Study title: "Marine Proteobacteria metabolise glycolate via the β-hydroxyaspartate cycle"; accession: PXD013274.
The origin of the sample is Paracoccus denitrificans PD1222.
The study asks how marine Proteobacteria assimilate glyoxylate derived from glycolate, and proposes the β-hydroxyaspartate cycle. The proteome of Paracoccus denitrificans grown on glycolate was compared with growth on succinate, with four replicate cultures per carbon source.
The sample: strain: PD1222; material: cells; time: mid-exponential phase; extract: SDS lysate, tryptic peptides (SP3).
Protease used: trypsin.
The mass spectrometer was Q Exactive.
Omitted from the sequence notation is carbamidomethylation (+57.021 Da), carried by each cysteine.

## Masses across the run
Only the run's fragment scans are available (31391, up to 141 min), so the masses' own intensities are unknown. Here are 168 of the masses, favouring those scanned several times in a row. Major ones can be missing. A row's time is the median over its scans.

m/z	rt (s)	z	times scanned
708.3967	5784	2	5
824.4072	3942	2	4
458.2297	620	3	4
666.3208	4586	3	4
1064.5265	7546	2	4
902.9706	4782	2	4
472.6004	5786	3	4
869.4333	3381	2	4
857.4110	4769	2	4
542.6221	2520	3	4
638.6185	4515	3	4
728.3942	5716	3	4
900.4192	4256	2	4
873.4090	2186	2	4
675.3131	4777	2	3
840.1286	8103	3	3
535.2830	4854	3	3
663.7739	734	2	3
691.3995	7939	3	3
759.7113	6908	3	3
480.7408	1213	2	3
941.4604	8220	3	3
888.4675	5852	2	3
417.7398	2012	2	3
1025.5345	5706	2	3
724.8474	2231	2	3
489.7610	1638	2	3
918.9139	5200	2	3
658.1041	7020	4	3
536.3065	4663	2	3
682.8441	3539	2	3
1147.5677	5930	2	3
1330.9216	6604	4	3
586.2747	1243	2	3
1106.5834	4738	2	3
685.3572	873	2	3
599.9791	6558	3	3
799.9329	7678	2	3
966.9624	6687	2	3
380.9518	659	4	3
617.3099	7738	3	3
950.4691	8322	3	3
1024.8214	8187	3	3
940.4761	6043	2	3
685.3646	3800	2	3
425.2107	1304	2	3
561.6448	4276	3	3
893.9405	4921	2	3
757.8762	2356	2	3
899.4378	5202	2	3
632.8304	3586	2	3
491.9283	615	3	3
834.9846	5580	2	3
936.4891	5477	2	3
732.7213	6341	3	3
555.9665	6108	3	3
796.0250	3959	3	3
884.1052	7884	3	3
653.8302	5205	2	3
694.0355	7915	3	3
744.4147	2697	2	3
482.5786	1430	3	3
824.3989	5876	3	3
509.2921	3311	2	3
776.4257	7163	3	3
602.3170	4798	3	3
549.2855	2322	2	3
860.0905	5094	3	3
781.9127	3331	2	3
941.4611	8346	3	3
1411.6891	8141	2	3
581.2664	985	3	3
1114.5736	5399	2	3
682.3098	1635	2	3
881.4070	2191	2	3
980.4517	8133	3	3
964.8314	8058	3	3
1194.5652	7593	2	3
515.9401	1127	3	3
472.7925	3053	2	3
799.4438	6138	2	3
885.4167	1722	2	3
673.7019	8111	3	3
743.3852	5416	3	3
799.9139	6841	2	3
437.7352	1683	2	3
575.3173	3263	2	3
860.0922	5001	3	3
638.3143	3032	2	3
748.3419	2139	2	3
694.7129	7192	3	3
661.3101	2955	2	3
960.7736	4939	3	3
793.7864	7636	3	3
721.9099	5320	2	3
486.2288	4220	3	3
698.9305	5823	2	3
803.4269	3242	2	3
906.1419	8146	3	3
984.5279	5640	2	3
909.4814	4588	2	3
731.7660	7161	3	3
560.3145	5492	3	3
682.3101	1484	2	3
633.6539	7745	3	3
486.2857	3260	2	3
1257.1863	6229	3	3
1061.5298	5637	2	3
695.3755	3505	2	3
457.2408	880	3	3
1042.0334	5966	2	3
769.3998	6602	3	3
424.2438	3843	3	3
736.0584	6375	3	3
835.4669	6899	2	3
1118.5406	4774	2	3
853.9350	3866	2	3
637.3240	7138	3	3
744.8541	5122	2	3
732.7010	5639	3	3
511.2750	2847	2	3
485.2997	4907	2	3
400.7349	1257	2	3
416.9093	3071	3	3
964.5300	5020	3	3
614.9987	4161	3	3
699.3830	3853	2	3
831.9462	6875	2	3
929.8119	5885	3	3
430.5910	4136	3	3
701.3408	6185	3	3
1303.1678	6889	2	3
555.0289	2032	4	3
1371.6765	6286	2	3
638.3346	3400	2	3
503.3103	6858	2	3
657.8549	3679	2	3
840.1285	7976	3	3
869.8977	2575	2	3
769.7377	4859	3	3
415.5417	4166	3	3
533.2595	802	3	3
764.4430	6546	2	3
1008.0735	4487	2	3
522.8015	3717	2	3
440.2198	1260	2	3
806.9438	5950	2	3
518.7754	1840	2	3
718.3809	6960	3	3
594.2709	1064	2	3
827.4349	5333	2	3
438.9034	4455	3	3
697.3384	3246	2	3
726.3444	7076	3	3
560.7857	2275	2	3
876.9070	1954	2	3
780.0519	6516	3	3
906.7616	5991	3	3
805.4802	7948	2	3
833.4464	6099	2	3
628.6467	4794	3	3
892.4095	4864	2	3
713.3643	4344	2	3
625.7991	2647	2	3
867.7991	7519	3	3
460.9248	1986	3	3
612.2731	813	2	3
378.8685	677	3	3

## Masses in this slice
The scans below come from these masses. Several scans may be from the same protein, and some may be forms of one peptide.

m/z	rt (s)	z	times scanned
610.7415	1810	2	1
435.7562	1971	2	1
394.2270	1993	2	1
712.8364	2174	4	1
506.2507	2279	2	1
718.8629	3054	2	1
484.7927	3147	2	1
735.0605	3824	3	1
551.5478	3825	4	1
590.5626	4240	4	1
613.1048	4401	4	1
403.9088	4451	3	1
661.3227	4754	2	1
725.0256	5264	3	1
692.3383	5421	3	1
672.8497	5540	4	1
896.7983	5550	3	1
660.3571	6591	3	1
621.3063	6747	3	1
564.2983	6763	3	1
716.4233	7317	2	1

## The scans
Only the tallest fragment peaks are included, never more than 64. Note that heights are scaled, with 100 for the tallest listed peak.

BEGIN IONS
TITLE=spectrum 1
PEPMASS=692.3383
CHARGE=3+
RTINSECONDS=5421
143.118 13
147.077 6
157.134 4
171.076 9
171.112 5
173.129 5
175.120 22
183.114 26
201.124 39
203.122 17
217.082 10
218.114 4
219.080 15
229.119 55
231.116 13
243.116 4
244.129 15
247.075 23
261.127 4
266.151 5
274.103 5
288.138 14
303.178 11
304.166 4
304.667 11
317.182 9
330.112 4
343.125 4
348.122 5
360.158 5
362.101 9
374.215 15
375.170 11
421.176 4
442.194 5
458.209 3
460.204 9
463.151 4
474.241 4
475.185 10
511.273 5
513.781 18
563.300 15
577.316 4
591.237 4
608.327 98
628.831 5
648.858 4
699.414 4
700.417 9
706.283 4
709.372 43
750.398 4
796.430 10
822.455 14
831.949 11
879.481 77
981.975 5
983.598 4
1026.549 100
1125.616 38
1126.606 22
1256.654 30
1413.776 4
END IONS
Best candidate: LDMDTSGVMVFGLTPHAQR (confidence 99%)
From: Dual-specificity RNA pseudouridine synthase RluA (Pden_2804, A1B5U4)
Marked peaks: [(143.12, "int. GL-CO"), (171.11, "int. GL"), (175.12, "y1"), (201.12, "a2"), (203.12, "int. VM-CO"), (217.08, "int. DT"), (219.08, "int. DM-CO"), (229.12, "b2"), (231.12, "int. VM"), (244.13, "int. SGV"), (247.08, "int. DM"), (288.14, "int. GVM"), (303.18, "y2"), (304.17, "int. VFG"), (304.67, "y5++"), (330.11, "int. MDT-H2O"), (348.12, "int. MDT"), (360.16, "b3"), (362.10, "int. DMD"), (374.22, "y3"), (375.17, "int. SGVM"), (463.15, "int. DMDT"), (475.19, "b4"), (511.27, "y4"), (513.78, "y9++"), (608.33, "y5"), (628.83, "y11++"), (709.37, "y6"), (750.40, "y14++"), (822.46, "y7"), (879.48, "y8"), (1026.55, "y9"), (1125.62, "y10"), (1256.65, "y11")]

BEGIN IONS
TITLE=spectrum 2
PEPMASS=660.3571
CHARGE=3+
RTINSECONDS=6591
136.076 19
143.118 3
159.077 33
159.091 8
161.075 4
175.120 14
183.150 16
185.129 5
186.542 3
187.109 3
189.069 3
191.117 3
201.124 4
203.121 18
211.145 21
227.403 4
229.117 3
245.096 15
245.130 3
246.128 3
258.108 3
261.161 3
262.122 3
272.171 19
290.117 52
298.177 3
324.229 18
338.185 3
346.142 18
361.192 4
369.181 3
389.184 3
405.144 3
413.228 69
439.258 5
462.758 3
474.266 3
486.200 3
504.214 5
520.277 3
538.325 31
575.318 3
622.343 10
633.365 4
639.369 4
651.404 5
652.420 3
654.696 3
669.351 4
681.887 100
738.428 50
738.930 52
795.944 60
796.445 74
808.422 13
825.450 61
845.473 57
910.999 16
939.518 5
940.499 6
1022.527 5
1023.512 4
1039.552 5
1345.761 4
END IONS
Best candidate: TGMVDLPLIVDWPNRPR (confidence 99%)
From: Dual-specificity RNA pseudouridine synthase RluA (Pden_2804, A1B5U4)
Marked peaks: [(159.08, "b2"), (159.09, "imm(W)"), (161.08, "int. GM-CO"), (175.12, "y1"), (183.15, "int. LP-CO"), (189.07, "int. GM"), (201.12, "int. DL-CO"), (211.15, "int. LP"), (229.12, "int. DL"), (262.12, "a3"), (272.17, "y2"), (290.12, "b3"), (324.23, "int. LPL"), (346.14, "int. MVD"), (361.19, "a4"), (389.18, "b4"), (413.23, "y6++"), (439.26, "int. DLPL"), (486.20, "b5-H2O"), (504.21, "b5"), (520.28, "y8++"), (538.33, "int. PLIVD"), (622.34, "y5-NH3"), (633.37, "y10++"), (639.37, "y5"), (681.89, "y11++"), (738.43, "y12++"), (738.93, "y12++ 13C"), (795.94, "y13++"), (796.45, "y13++ 13C"), (808.42, "y6-NH3"), (825.45, "y6"), (845.47, "y14++"), (911.00, "y15++"), (939.52, "y16++"), (1022.53, "y8-NH3"), (1039.55, "y8")]

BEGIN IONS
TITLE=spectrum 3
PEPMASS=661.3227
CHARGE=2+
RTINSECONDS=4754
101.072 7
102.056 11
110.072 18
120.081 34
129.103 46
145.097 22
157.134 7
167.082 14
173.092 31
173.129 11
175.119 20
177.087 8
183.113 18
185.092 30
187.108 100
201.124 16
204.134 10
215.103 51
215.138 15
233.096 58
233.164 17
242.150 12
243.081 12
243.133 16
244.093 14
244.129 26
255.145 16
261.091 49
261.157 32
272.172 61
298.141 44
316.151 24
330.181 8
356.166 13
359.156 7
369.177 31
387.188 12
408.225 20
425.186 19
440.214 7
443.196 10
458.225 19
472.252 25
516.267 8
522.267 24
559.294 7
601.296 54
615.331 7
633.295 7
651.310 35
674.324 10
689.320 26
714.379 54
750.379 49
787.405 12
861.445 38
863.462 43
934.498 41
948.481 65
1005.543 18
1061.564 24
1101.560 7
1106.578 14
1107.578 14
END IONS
Best candidate: EMLSFIEAEPR (confidence 90%)
From: YmdB family metallophosphoesterase (Pden_4509, A1BAM9)
Marked peaks: [(102.06, "a1"), (120.08, "imm(F)"), (175.12, "y1"), (233.10, "a2"), (243.08, "b2-H2O"), (255.15, "y2-NH3"), (261.09, "b2"), (272.17, "y2"), (298.14, "int. AEP"), (356.17, "b3-H2O"), (443.20, "b4-H2O"), (472.25, "y4"), (601.30, "y5"), (714.38, "y6"), (861.45, "y7"), (948.48, "y8"), (1061.56, "y9")]
Probably mixed in: DVTAALVENFGGK (2+, m/z 660.84): y2 204.13, b2 215.10, y3 261.16, b3 316.15, b4 387.19, y4 408.23, b5 458.23, y5 522.27, y6 651.31, y7 750.38, y8 863.46, y9 934.50, y10 1005.54

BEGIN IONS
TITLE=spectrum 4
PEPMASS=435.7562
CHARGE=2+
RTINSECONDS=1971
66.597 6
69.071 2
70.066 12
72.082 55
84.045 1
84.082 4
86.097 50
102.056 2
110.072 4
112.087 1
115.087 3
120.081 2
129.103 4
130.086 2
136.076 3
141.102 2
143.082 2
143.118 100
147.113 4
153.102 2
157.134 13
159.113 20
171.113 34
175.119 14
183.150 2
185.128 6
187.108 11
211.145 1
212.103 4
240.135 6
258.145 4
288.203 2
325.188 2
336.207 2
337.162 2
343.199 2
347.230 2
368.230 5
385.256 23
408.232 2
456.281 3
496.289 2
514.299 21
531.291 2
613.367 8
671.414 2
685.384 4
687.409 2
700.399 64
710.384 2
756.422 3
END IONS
Best candidate: AVSVEPLR (confidence 99%)
From: YmdB family metallophosphoesterase (Pden_4509, A1BAM9)
Marked peaks: [(70.07, "imm(P)"), (72.08, "imm(V)"), (84.05, "imm(E-H2O)"), (86.10, "imm(L/I)"), (102.06, "imm(E)"), (112.09, "imm(R-NH3)"), (143.12, "a2"), (153.10, "b2-H2O"), (159.11, "int. VS-CO"), (171.11, "b2"), (175.12, "y1"), (183.15, "int. PL-CO"), (187.11, "int. VS"), (211.15, "int. PL"), (240.14, "b3-H2O"), (258.15, "b3"), (288.20, "y2"), (368.23, "y3-NH3"), (385.26, "y3"), (496.29, "y4-H2O"), (514.30, "y4"), (613.37, "y5"), (700.40, "y6")]

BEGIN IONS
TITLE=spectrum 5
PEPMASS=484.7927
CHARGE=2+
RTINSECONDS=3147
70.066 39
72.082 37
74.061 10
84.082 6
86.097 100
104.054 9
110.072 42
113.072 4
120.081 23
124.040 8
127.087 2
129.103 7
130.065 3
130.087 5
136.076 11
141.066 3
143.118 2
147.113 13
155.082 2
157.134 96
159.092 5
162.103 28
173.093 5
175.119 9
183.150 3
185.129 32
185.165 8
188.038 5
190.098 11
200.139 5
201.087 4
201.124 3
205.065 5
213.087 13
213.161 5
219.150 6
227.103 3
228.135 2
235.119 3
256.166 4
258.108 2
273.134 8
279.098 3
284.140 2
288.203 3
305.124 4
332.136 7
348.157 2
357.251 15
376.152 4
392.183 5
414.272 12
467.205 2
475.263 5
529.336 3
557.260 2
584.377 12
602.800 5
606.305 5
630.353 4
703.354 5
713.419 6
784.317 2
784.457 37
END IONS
Best candidate: AIAEGLGPLK (confidence 99%)
From: YmdB family metallophosphoesterase (Pden_4509, A1BAM9)
Marked peaks: [(70.07, "imm(P)"), (84.08, "imm(K-NH3)"), (86.10, "imm(L/I)"), (127.09, "int. GP-CO"), (129.10, "y1-H2O"), (130.09, "y1-NH3"), (147.11, "y1"), (155.08, "int. GP"), (157.13, "a2"), (173.09, "int. AE-CO"), (185.13, "b2"), (201.09, "int. AE"), (228.14, "int. GLG"), (256.17, "b3"), (258.11, "int. AEG"), (357.25, "y3"), (414.27, "y4"), (584.38, "y6"), (713.42, "y7"), (784.46, "y8")]

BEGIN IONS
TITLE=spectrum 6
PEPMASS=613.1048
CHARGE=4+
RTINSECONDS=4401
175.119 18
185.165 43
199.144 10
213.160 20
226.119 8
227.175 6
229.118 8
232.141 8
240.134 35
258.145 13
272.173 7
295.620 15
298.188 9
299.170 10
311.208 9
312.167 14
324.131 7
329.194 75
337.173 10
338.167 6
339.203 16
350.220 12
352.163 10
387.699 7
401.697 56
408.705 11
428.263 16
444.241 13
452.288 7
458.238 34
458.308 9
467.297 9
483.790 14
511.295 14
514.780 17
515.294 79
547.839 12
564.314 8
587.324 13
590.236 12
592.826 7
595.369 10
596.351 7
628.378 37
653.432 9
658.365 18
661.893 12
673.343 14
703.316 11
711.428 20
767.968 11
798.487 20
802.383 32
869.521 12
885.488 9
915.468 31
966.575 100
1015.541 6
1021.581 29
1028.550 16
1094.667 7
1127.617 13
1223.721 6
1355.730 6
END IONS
Best candidate: VIHADHEILVVEKPAGLLSVPGR (confidence 99%)
From: Dual-specificity RNA pseudouridine synthase RluA (Pden_2804, A1B5U4)
Marked peaks: [(175.12, "y1"), (185.17, "a2"), (199.14, "int. VV"), (213.16, "b2"), (226.12, "int. PAG"), (227.18, "int. IL"), (229.12, "int. VE"), (232.14, "y2"), (240.13, "int. EK-H2O"), (258.15, "int. EK"), (312.17, "y3-NH3"), (324.13, "int. HAD"), (329.19, "y3"), (337.17, "b6++"), (339.20, "int. PAGL"), (350.22, "b3"), (401.70, "b7++"), (428.26, "y4"), (452.29, "int. PAGLL"), (458.24, "b8++"), (483.79, "y10++"), (514.78, "b9++"), (515.29, "y5"), (547.84, "y11++"), (564.31, "b10++"), (628.38, "y6"), (661.89, "y13++"), (673.34, "b6"), (711.43, "y14++"), (767.97, "y15++"), (798.49, "y8"), (802.38, "b7"), (869.52, "y9"), (915.47, "b8"), (966.58, "y10"), (1028.55, "b9"), (1094.67, "y11"), (1127.62, "b10"), (1223.72, "y12"), (1355.73, "b12")]

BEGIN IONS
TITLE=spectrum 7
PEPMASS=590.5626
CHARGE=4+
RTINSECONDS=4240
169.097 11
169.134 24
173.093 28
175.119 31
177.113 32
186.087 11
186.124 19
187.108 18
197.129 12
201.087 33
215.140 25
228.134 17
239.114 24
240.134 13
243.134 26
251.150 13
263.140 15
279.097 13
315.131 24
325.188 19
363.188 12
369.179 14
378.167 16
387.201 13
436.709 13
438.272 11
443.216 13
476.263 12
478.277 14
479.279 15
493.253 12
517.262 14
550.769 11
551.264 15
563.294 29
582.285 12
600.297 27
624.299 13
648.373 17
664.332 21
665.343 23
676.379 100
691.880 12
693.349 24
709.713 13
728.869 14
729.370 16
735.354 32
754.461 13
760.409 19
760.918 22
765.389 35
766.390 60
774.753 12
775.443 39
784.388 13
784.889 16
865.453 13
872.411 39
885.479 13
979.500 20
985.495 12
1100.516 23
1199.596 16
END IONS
Best candidate: THPLGGLVQASVVDIHAEATSEK (confidence 99%)
From: YmdB family metallophosphoesterase (Pden_4509, A1BAM9)
Marked peaks: [(173.09, "y3-H2O++"), (228.13, "int. LGG"), (239.11, "b2"), (325.19, "int. PLGG"), (363.19, "y3"), (436.71, "y8++"), (438.27, "int. PLGGL"), (493.25, "y9++"), (517.26, "y5-H2O"), (550.77, "y10++"), (563.29, "b6"), (600.30, "y11++"), (676.38, "b7"), (693.35, "y13++"), (728.87, "y14++"), (729.37, "y14++ 13C"), (735.35, "y7"), (775.44, "b8"), (784.39, "y15-NH3++"), (784.89, "y15-NH3++ 13C"), (872.41, "y8"), (985.50, "y9"), (1100.52, "y10"), (1199.60, "y11")]

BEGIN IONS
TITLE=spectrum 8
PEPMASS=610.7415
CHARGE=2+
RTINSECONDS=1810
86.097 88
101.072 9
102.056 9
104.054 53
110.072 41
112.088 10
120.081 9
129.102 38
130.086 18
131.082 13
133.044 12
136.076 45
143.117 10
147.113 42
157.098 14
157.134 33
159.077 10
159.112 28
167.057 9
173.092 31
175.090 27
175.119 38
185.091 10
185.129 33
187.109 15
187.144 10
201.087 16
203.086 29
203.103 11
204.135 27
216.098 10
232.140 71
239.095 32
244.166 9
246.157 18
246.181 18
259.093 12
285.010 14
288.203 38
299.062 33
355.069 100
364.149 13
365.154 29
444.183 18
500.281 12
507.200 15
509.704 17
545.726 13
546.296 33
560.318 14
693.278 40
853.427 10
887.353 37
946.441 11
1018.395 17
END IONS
Best candidate: MAMGHWCDGR (confidence 99%)
From: YmdB family metallophosphoesterase (Pden_4509, A1BAM9)
Marked peaks: [(104.05, "imm(M)"), (110.07, "imm(H)"), (112.09, "imm(R-NH3)"), (133.04, "imm(C(cam))"), (175.09, "a2"), (175.12, "y1"), (203.09, "b2"), (232.14, "y2"), (444.18, "y7++"), (507.20, "y4"), (509.70, "y8++"), (693.28, "y5"), (887.35, "y7"), (1018.40, "y8")]

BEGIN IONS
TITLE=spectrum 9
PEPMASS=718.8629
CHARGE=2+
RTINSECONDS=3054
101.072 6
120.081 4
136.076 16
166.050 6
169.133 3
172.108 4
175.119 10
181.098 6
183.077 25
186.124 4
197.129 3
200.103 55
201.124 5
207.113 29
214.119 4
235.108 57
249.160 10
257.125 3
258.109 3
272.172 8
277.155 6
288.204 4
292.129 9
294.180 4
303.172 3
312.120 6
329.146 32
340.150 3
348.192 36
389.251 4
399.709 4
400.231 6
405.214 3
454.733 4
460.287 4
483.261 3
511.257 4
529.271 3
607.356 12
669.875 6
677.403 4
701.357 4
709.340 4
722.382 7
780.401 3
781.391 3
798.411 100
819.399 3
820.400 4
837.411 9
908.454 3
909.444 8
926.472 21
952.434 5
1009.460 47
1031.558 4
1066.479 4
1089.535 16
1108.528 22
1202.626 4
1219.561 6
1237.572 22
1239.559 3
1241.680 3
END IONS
Best candidate: SFLYQPTAEQPR (confidence 99%)
From: Dual-specificity RNA pseudouridine synthase RluA (Pden_2804, A1B5U4)
Marked peaks: [(101.07, "imm(Q)"), (120.08, "imm(F)"), (136.08, "imm(Y)"), (175.12, "y1"), (207.11, "a2"), (235.11, "b2"), (249.16, "int. LY-CO"), (258.11, "int. EQ"), (272.17, "y2"), (277.16, "int. LY"), (292.13, "int. YQ"), (329.15, "int. AEQ"), (348.19, "b3"), (399.71, "y7++"), (400.23, "y3"), (405.21, "int. LYQ"), (454.73, "y8-H2O++"), (483.26, "a4"), (511.26, "b4"), (529.27, "y4"), (701.36, "y6"), (780.40, "y7-H2O"), (781.39, "y7-NH3"), (798.41, "y7"), (819.40, "b7-H2O"), (837.41, "b7"), (908.45, "b8"), (909.44, "y8-NH3"), (926.47, "y8"), (1089.54, "y9"), (1202.63, "y10")]

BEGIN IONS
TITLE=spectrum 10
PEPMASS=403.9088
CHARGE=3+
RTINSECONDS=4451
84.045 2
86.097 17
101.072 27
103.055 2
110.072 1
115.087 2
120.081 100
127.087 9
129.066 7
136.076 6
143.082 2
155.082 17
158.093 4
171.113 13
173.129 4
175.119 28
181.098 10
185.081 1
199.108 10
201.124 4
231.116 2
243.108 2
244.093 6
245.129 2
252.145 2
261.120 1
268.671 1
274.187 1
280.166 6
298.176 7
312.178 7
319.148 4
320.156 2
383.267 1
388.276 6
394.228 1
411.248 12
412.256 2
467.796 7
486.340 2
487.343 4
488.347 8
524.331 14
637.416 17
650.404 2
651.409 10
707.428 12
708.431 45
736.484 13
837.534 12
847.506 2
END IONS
Best candidate: GAFPTVLLVHR (confidence 99%)
From: Dual-specificity RNA pseudouridine synthase RluA (Pden_2804, A1B5U4)
Marked peaks: [(86.10, "imm(L/I)"), (101.07, "a2"), (110.07, "imm(H)"), (120.08, "imm(F)"), (129.07, "b2"), (158.09, "y1-NH3"), (171.11, "int. PT-CO"), (173.13, "int. TV-CO"), (175.12, "y1"), (181.10, "int. PT-H2O"), (199.11, "int. PT"), (201.12, "int. TV"), (245.13, "int. FP"), (280.17, "int. PTV-H2O"), (298.18, "int. PTV"), (312.18, "y2"), (411.25, "y3"), (467.80, "y8++"), (524.33, "y4"), (637.42, "y5"), (736.48, "y6"), (837.53, "y7")]

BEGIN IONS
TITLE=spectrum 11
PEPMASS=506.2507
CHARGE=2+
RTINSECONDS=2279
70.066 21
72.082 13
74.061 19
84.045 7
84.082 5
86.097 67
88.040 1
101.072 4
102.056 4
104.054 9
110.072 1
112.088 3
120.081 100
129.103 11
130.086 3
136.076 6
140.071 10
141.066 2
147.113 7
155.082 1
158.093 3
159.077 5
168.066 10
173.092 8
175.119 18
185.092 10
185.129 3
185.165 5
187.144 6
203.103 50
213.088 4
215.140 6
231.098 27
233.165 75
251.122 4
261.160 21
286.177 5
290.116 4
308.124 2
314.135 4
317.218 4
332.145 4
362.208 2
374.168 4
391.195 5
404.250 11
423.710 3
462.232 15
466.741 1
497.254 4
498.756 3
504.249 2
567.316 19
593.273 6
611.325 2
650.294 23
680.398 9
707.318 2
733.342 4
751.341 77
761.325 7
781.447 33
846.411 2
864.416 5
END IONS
Best candidate: FLTGMASER (confidence 99%)
From: YmdB family metallophosphoesterase (Pden_4509, A1BAM9)
Marked peaks: [(74.06, "imm(T)"), (84.05, "imm(E-H2O)"), (86.10, "imm(L/I)"), (102.06, "imm(E)"), (104.05, "imm(M)"), (112.09, "imm(R-NH3)"), (120.08, "imm(F)"), (141.07, "int. TG-H2O"), (158.09, "y1-NH3"), (159.08, "int. TG"), (175.12, "y1"), (187.14, "int. LT-CO"), (215.14, "int. LT"), (233.17, "a2"), (261.16, "b2"), (290.12, "int. TGM"), (362.21, "b3"), (374.17, "y3-NH3"), (391.20, "y3"), (423.71, "y8-H2O++"), (462.23, "y4"), (593.27, "y5"), (650.29, "y6"), (751.34, "y7"), (846.41, "y8-H2O")]
Probably mixed in: TETIYSGLK (2+, m/z 506.27): y1 147.11, b2 231.10, y3 317.22, b3 332.15, y4 404.25, y5 567.32, y6 680.40, y7 781.45

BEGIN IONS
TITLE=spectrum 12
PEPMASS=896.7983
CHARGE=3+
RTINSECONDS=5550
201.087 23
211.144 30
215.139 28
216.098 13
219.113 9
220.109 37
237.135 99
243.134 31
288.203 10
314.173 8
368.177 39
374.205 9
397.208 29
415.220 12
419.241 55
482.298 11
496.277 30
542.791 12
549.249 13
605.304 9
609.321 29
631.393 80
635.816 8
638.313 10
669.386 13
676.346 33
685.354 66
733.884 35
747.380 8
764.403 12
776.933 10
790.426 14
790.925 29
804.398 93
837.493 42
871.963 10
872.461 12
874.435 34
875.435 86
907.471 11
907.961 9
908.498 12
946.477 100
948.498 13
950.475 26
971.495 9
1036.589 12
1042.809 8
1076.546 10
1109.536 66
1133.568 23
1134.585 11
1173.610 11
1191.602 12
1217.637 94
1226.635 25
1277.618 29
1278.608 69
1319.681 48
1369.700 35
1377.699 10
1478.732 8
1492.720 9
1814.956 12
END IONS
Best candidate: VHMAQLGHPILGDPLYAAGAAADFPR (confidence 99%)
From: Dual-specificity RNA pseudouridine synthase RluA (Pden_2804, A1B5U4)
Marked peaks: [(211.14, "int. PI"), (220.11, "b4++"), (237.14, "b2"), (368.18, "b3"), (374.21, "int. PLY"), (419.24, "y3"), (496.28, "int. PILGD"), (542.79, "b10++"), (605.30, "y5"), (676.35, "y6"), (685.35, "b13++"), (733.88, "b14++"), (747.38, "y7"), (790.43, "b15++"), (804.40, "y8"), (871.96, "b16++"), (872.46, "b16++ 13C"), (874.44, "b8"), (875.44, "y9"), (907.47, "b17++"), (907.96, "y18++"), (946.48, "y10"), (971.50, "b9"), (1109.54, "y11"), (1217.64, "y24-H2O++"), (1226.64, "y24++"), (1319.68, "y13"), (1369.70, "b13"), (1814.96, "y18")]

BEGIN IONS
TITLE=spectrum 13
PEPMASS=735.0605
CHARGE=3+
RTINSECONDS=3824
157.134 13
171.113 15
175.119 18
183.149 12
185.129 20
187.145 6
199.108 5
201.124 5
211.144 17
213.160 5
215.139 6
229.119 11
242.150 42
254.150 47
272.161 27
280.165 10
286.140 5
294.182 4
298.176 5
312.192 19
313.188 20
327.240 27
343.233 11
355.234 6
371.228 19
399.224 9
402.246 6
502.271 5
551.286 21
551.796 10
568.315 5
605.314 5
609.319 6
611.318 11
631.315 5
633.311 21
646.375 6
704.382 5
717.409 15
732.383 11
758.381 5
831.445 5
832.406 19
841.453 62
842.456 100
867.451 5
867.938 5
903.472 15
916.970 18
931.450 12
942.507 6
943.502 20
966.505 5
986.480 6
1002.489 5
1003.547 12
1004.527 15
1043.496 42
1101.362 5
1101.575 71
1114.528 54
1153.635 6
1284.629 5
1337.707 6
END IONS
Best candidate: ASLVVGTHTHVPTADAMILNR (confidence 99%)
From: YmdB family metallophosphoesterase (Pden_4509, A1BAM9)
Marked peaks: [(175.12, "y1"), (254.15, "b3-H2O"), (272.16, "b3"), (280.17, "int. VPT-H2O"), (298.18, "int. VPT"), (343.23, "a4"), (371.23, "b4"), (402.25, "y3"), (502.27, "b10++"), (551.29, "y10++"), (551.80, "b11++"), (646.38, "y5"), (717.41, "y6"), (867.45, "y16++"), (903.47, "y8"), (916.97, "y17++"), (966.51, "y18++"), (1003.55, "b10"), (1004.53, "y9"), (1101.58, "y10"), (1337.71, "y12")]

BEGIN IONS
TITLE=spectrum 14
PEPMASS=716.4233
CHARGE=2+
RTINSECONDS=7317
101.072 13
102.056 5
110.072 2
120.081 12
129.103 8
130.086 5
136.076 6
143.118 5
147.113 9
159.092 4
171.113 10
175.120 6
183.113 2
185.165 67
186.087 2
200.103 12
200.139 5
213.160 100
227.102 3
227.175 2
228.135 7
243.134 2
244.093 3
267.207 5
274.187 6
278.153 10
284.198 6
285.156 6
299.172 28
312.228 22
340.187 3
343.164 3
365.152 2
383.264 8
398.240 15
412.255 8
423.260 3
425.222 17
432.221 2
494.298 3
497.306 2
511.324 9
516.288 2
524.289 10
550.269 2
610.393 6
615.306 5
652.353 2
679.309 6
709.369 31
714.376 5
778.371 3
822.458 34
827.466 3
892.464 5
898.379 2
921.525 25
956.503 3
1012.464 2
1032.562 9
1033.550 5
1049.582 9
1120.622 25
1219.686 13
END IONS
Best candidate: VLVAQVLGQVFMK (confidence 99%)
From: YmdB family metallophosphoesterase (Pden_4509, A1BAM9)
Marked peaks: [(101.07, "imm(Q)"), (120.08, "imm(F)"), (129.10, "y1-H2O"), (130.09, "y1-NH3"), (143.12, "int. VA-CO"), (147.11, "y1"), (171.11, "int. VA"), (185.17, "a2"), (186.09, "int. GQ"), (200.10, "int. AQ"), (200.14, "int. QV-CO"), (213.16, "b2"), (228.14, "int. QV"), (278.15, "y2"), (284.20, "int. LVA"), (285.16, "int. GQV"), (299.17, "int. VAQ"), (312.23, "b3"), (383.26, "b4"), (398.24, "int. VAQV"), (412.26, "int. LVAQ"), (425.22, "y3"), (494.30, "b5-NH3"), (511.32, "b5"), (524.29, "y4"), (610.39, "b6"), (652.35, "y5"), (709.37, "y6"), (822.46, "y7"), (921.53, "y8"), (1032.56, "y9-NH3"), (1049.58, "y9"), (1120.62, "y10"), (1219.69, "y11")]
Probably mixed in: VDQVDDPELLELVEM[Oxidation]EVR (3+, m/z 715.35): y1 175.12, y2 274.19, b3 343.16, y4 550.27, y5 679.31, y6 778.37, b8 898.38

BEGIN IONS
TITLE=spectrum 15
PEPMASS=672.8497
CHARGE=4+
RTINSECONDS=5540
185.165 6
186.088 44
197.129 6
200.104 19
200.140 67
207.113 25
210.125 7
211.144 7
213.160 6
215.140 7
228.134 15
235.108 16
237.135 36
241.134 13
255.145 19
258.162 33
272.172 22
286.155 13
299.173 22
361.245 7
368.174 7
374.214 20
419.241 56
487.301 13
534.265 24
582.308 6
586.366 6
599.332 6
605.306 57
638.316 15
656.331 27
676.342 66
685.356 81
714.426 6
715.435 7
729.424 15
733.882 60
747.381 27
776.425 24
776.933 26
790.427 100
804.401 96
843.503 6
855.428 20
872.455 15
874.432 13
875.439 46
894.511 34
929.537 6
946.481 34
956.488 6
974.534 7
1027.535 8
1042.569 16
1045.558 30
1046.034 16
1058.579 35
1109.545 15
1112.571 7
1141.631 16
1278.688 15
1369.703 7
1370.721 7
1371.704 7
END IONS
Same neutral mass as scan 12, in a different charge state and at about the same time. The peaks in common include that scan's y3, y5, y6, y7, y8, y9, y10 and y11.
Best candidate: VHMAQLGHPILGDPLYAAGAAADFPR (confidence 99%)
From: Dual-specificity RNA pseudouridine synthase RluA (Pden_2804, A1B5U4)
Marked peaks: [(200.10, "int. AQ"), (207.11, "int. YA-CO"), (210.13, "y3++"), (211.14, "int. PI"), (235.11, "int. YA"), (237.14, "b2"), (255.15, "y2-NH3"), (272.17, "y2"), (299.17, "int. QLG"), (368.17, "b3"), (419.24, "y3"), (534.27, "y4"), (599.33, "b11++"), (605.31, "y5"), (676.34, "y6"), (685.36, "b13++"), (733.88, "b14++"), (747.38, "y7"), (790.43, "b15++"), (804.40, "y8"), (874.43, "b8"), (875.44, "y9"), (946.48, "y10"), (1109.55, "y11"), (1369.70, "b13")]

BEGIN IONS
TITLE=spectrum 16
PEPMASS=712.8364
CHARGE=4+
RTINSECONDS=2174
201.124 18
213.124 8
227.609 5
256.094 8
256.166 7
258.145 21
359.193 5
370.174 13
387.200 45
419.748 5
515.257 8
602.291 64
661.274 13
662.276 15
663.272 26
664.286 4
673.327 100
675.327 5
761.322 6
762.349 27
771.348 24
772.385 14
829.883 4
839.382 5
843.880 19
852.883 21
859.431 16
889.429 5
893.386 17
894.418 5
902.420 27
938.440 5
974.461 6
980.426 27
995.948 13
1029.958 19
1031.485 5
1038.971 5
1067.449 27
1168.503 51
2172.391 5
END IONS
Best candidate: AAIVHSSTTYGHDNSYVADSVASQPDR (confidence 90%)
From: Amidohydrolase 2 (Pden_3267, A1B751)
Marked peaks: [(256.17, "b3"), (258.15, "int. SVA"), (370.17, "y3-NH3"), (387.20, "y3"), (515.26, "y4"), (602.29, "y5"), (673.33, "y6"), (762.35, "b15-H2O++"), (771.35, "b15++"), (772.39, "y7"), (843.88, "b16-H2O++"), (852.88, "b16++"), (859.43, "y8"), (902.42, "b17++"), (974.46, "y9"), (1029.96, "b20-H2O++"), (1038.97, "b20++")]

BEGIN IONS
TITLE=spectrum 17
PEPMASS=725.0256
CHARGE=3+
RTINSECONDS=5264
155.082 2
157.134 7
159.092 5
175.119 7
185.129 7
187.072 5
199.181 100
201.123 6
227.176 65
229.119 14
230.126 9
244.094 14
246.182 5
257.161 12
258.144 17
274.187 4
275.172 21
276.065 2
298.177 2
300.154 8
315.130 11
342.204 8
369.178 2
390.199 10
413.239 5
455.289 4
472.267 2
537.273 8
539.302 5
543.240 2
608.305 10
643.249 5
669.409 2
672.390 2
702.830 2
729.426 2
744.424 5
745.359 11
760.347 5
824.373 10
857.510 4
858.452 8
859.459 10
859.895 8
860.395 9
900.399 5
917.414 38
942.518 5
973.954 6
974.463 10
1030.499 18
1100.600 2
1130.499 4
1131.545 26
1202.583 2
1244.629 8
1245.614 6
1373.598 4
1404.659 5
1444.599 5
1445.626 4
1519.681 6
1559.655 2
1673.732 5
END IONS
Best candidate: LLLDAGADCLTLGDHAFDQK (confidence 99%)
From: YmdB family metallophosphoesterase (Pden_4509, A1BAM9)
Marked peaks: [(187.07, "int. DA"), (199.18, "a2"), (201.12, "int. LD-CO"), (227.18, "b2"), (229.12, "int. LD"), (244.09, "int. DQ"), (257.16, "y2-H2O"), (258.14, "y2-NH3"), (275.17, "y2"), (276.07, "int. DC"), (300.15, "int. LDA"), (315.13, "int. DAGA"), (342.20, "int. LLD"), (390.20, "y3"), (413.24, "int. LLDA"), (455.29, "b4"), (537.27, "y4"), (608.31, "y5"), (702.83, "y12++"), (745.36, "y6"), (760.35, "y13++"), (824.37, "y15++"), (859.90, "y16++"), (860.40, "y7"), (917.41, "y8"), (973.95, "y18++"), (974.46, "y18++ 13C"), (1030.50, "y9"), (1131.55, "y10"), (1244.63, "y11"), (1404.66, "y12"), (1519.68, "y13")]

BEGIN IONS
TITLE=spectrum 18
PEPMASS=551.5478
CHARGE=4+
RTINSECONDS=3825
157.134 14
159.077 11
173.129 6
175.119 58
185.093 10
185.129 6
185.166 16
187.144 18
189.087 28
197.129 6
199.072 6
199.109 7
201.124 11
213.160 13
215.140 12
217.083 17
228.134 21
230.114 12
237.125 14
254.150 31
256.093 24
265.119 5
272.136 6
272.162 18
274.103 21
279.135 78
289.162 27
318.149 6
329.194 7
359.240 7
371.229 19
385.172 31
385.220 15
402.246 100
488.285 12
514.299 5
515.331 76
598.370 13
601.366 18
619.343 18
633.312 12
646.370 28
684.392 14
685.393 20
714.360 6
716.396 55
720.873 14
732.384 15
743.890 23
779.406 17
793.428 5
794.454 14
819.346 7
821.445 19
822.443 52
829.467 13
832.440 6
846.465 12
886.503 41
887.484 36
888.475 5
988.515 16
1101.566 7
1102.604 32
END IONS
The same neutral mass as scan 13, at another charge and at about the same time. Shared peaks include scan 13's b3, b4, y1, y3, y5 and y10.
Best candidate: ASLVVGTHTHVPTADAMILNR (confidence 99%)
From: YmdB family metallophosphoesterase (Pden_4509, A1BAM9)
Marked peaks: [(159.08, "b2"), (175.12, "y1"), (254.15, "b3-H2O"), (272.14, "y2-NH3"), (272.16, "b3"), (289.16, "y2"), (371.23, "b4"), (385.17, "int. PTAD"), (385.22, "y3-NH3"), (402.25, "y3"), (515.33, "y4"), (646.37, "y5"), (743.89, "b15++"), (779.41, "b16++"), (832.44, "y7"), (1101.57, "y10"), (1102.60, "b11")]

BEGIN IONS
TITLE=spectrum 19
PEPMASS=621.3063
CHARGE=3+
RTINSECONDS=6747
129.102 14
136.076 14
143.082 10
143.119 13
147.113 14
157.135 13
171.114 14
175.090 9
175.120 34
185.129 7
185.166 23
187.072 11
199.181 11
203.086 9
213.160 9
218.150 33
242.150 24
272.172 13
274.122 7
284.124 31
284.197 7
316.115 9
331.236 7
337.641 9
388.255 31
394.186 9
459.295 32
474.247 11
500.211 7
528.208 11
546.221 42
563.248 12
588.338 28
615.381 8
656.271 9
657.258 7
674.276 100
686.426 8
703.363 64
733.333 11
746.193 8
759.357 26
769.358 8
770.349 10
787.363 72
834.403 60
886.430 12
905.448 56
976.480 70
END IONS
Best candidate: PADFDQLVAAMDEAGIAK (confidence 99%)
From: Amidohydrolase 2 (Pden_3267, A1B751)
Marked peaks: [(129.10, "y1-H2O"), (143.08, "int. AA"), (143.12, "int. VA-CO"), (147.11, "y1"), (157.14, "int. IA-CO"), (171.11, "int. VA"), (175.09, "int. AM-CO"), (185.13, "int. IA"), (185.17, "int. LV-CO"), (187.07, "int. AD"), (203.09, "int. AM"), (213.16, "int. LV"), (218.15, "y2"), (242.15, "int. QL"), (274.12, "int. AAM"), (284.12, "b3"), (284.20, "int. LVA"), (316.12, "int. DEA"), (331.24, "y3"), (388.26, "y4"), (459.30, "y5"), (528.21, "b5-H2O"), (546.22, "b5"), (588.34, "y6"), (656.27, "b6-H2O"), (657.26, "b6-NH3"), (674.28, "b6"), (703.36, "y7"), (769.36, "b7-H2O"), (787.36, "b7"), (834.40, "y8"), (886.43, "b8"), (905.45, "y9"), (976.48, "y10")]

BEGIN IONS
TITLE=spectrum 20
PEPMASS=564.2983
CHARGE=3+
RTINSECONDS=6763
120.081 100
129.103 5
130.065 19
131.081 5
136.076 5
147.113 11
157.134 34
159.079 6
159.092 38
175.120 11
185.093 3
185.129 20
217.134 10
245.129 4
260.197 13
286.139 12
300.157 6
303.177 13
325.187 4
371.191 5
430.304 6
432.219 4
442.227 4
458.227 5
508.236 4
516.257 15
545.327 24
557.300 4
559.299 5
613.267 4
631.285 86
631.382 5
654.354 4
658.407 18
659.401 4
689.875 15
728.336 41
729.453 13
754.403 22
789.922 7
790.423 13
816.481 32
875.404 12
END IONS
Best candidate: RPFDDPFSAIDAVLK (confidence 99%)
From: YmdB family metallophosphoesterase (Pden_4509, A1BAM9)
Marked peaks: [(120.08, "imm(F)"), (129.10, "y1-H2O"), (147.11, "y1"), (157.13, "int. AI-CO"), (185.13, "int. AI"), (217.13, "int. PF-CO"), (245.13, "int. PF"), (260.20, "y2"), (286.14, "int. DAV"), (300.16, "int. AID"), (371.19, "int. AIDA"), (430.30, "y4"), (508.24, "b9-H2O++"), (516.26, "b4"), (545.33, "y5"), (613.27, "b5-H2O"), (631.29, "b5"), (658.41, "y6"), (728.34, "b6"), (729.45, "y7"), (816.48, "y8"), (875.40, "b7")]

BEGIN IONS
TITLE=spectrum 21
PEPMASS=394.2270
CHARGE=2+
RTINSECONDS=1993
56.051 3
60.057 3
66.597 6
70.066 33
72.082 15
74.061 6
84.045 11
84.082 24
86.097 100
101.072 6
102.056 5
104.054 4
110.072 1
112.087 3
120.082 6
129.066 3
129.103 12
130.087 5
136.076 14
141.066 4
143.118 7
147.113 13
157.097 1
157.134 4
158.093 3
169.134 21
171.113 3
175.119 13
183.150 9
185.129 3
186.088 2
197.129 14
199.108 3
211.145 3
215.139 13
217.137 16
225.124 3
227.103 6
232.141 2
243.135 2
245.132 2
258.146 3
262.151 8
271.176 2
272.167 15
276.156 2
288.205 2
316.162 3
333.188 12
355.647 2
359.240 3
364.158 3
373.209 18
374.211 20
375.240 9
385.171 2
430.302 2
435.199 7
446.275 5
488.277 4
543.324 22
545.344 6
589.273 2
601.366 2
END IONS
Best candidate: LMPITGR (confidence 80%); LMPLTGR (confidence 15%)
Leucine and isoleucine cannot be told apart here.
From: Dual-specificity RNA pseudouridine synthase RluA (Pden_2804, A1B5U4)
Marked peaks under the best match: [(70.07, "imm(P)"), (74.06, "imm(T)"), (86.10, "imm(L/I)"), (104.05, "imm(M)"), (112.09, "imm(R-NH3)"), (158.09, "y1-NH3"), (175.12, "y1"), (183.15, "int. PI-CO"), (197.13, "int. IT-H2O"), (211.15, "int. PI"), (215.14, "int. IT"), (217.14, "a2"), (232.14, "y2"), (245.13, "b2"), (272.17, "y5++"), (316.16, "y3-NH3"), (333.19, "y3"), (446.28, "y4"), (543.32, "y5")]

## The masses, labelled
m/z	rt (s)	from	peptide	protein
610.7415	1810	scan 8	MAMGHWCDGR	YmdB family metallophosphoesterase (A1BAM9)
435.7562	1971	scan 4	AVSVEPLR	YmdB family metallophosphoesterase (A1BAM9)
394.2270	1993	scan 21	LMPITGR (I or L uncertain)	Dual-specificity RNA pseudouridine synthase RluA (A1B5U4)
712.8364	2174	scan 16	AAIVHSSTTYGHDNSYVADSVASQPDR	Amidohydrolase 2 (A1B751)
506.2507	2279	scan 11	FLTGMASER	YmdB family metallophosphoesterase (A1BAM9)
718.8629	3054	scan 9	SFLYQPTAEQPR	Dual-specificity RNA pseudouridine synthase RluA (A1B5U4)
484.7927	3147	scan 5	AIAEGLGPLK	YmdB family metallophosphoesterase (A1BAM9)
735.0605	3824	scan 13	ASLVVGTHTHVPTADAMILNR	YmdB family metallophosphoesterase (A1BAM9)
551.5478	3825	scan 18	ASLVVGTHTHVPTADAMILNR	YmdB family metallophosphoesterase (A1BAM9)
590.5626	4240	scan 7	THPLGGLVQASVVDIHAEATSEK	YmdB family metallophosphoesterase (A1BAM9)
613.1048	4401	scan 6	VIHADHEILVVEKPAGLLSVPGR	Dual-specificity RNA pseudouridine synthase RluA (A1B5U4)
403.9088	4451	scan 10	GAFPTVLLVHR	Dual-specificity RNA pseudouridine synthase RluA (A1B5U4)
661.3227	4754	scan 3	EMLSFIEAEPR	YmdB family metallophosphoesterase (A1BAM9)
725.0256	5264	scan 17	LLLDAGADCLTLGDHAFDQK	YmdB family metallophosphoesterase (A1BAM9)
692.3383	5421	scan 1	LDMDTSGVMVFGLTPHAQR	Dual-specificity RNA pseudouridine synthase RluA (A1B5U4)
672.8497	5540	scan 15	VHMAQLGHPILGDPLYAAGAAADFPR	Dual-specificity RNA pseudouridine synthase RluA (A1B5U4)
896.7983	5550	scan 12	VHMAQLGHPILGDPLYAAGAAADFPR	Dual-specificity RNA pseudouridine synthase RluA (A1B5U4)
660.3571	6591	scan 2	TGMVDLPLIVDWPNRPR	Dual-specificity RNA pseudouridine synthase RluA (A1B5U4)
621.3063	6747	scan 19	PADFDQLVAAMDEAGIAK	Amidohydrolase 2 (A1B751)
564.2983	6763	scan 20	RPFDDPFSAIDAVLK	YmdB family metallophosphoesterase (A1BAM9)
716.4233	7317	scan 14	VLVAQVLGQVFMK	YmdB family metallophosphoesterase (A1BAM9)

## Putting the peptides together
- Scans 1, 2, 6, 9, 10, 12, 15 and 21: 7 peptides of Dual-specificity RNA pseudouridine synthase RluA (Pden_2804, A1B5U4). These scans cover residues 2-36, 50-79, 106-122, 151-157 and 163-188 of its 215 residues.
- Scans 3, 4, 5, 7, 8, 11, 13, 14, 17, 18 and 20: 10 peptides of YmdB family metallophosphoesterase (Pden_4509, A1BAM9). These scans cover residues 17-26, 54-84, 111-192, 221-229 and 253-260 of its 272 residues.
- Scans 16 and 19: 2 peptides of Amidohydrolase 2 (Pden_3267, A1B751). These scans cover residues 66-110 of its 329 residues.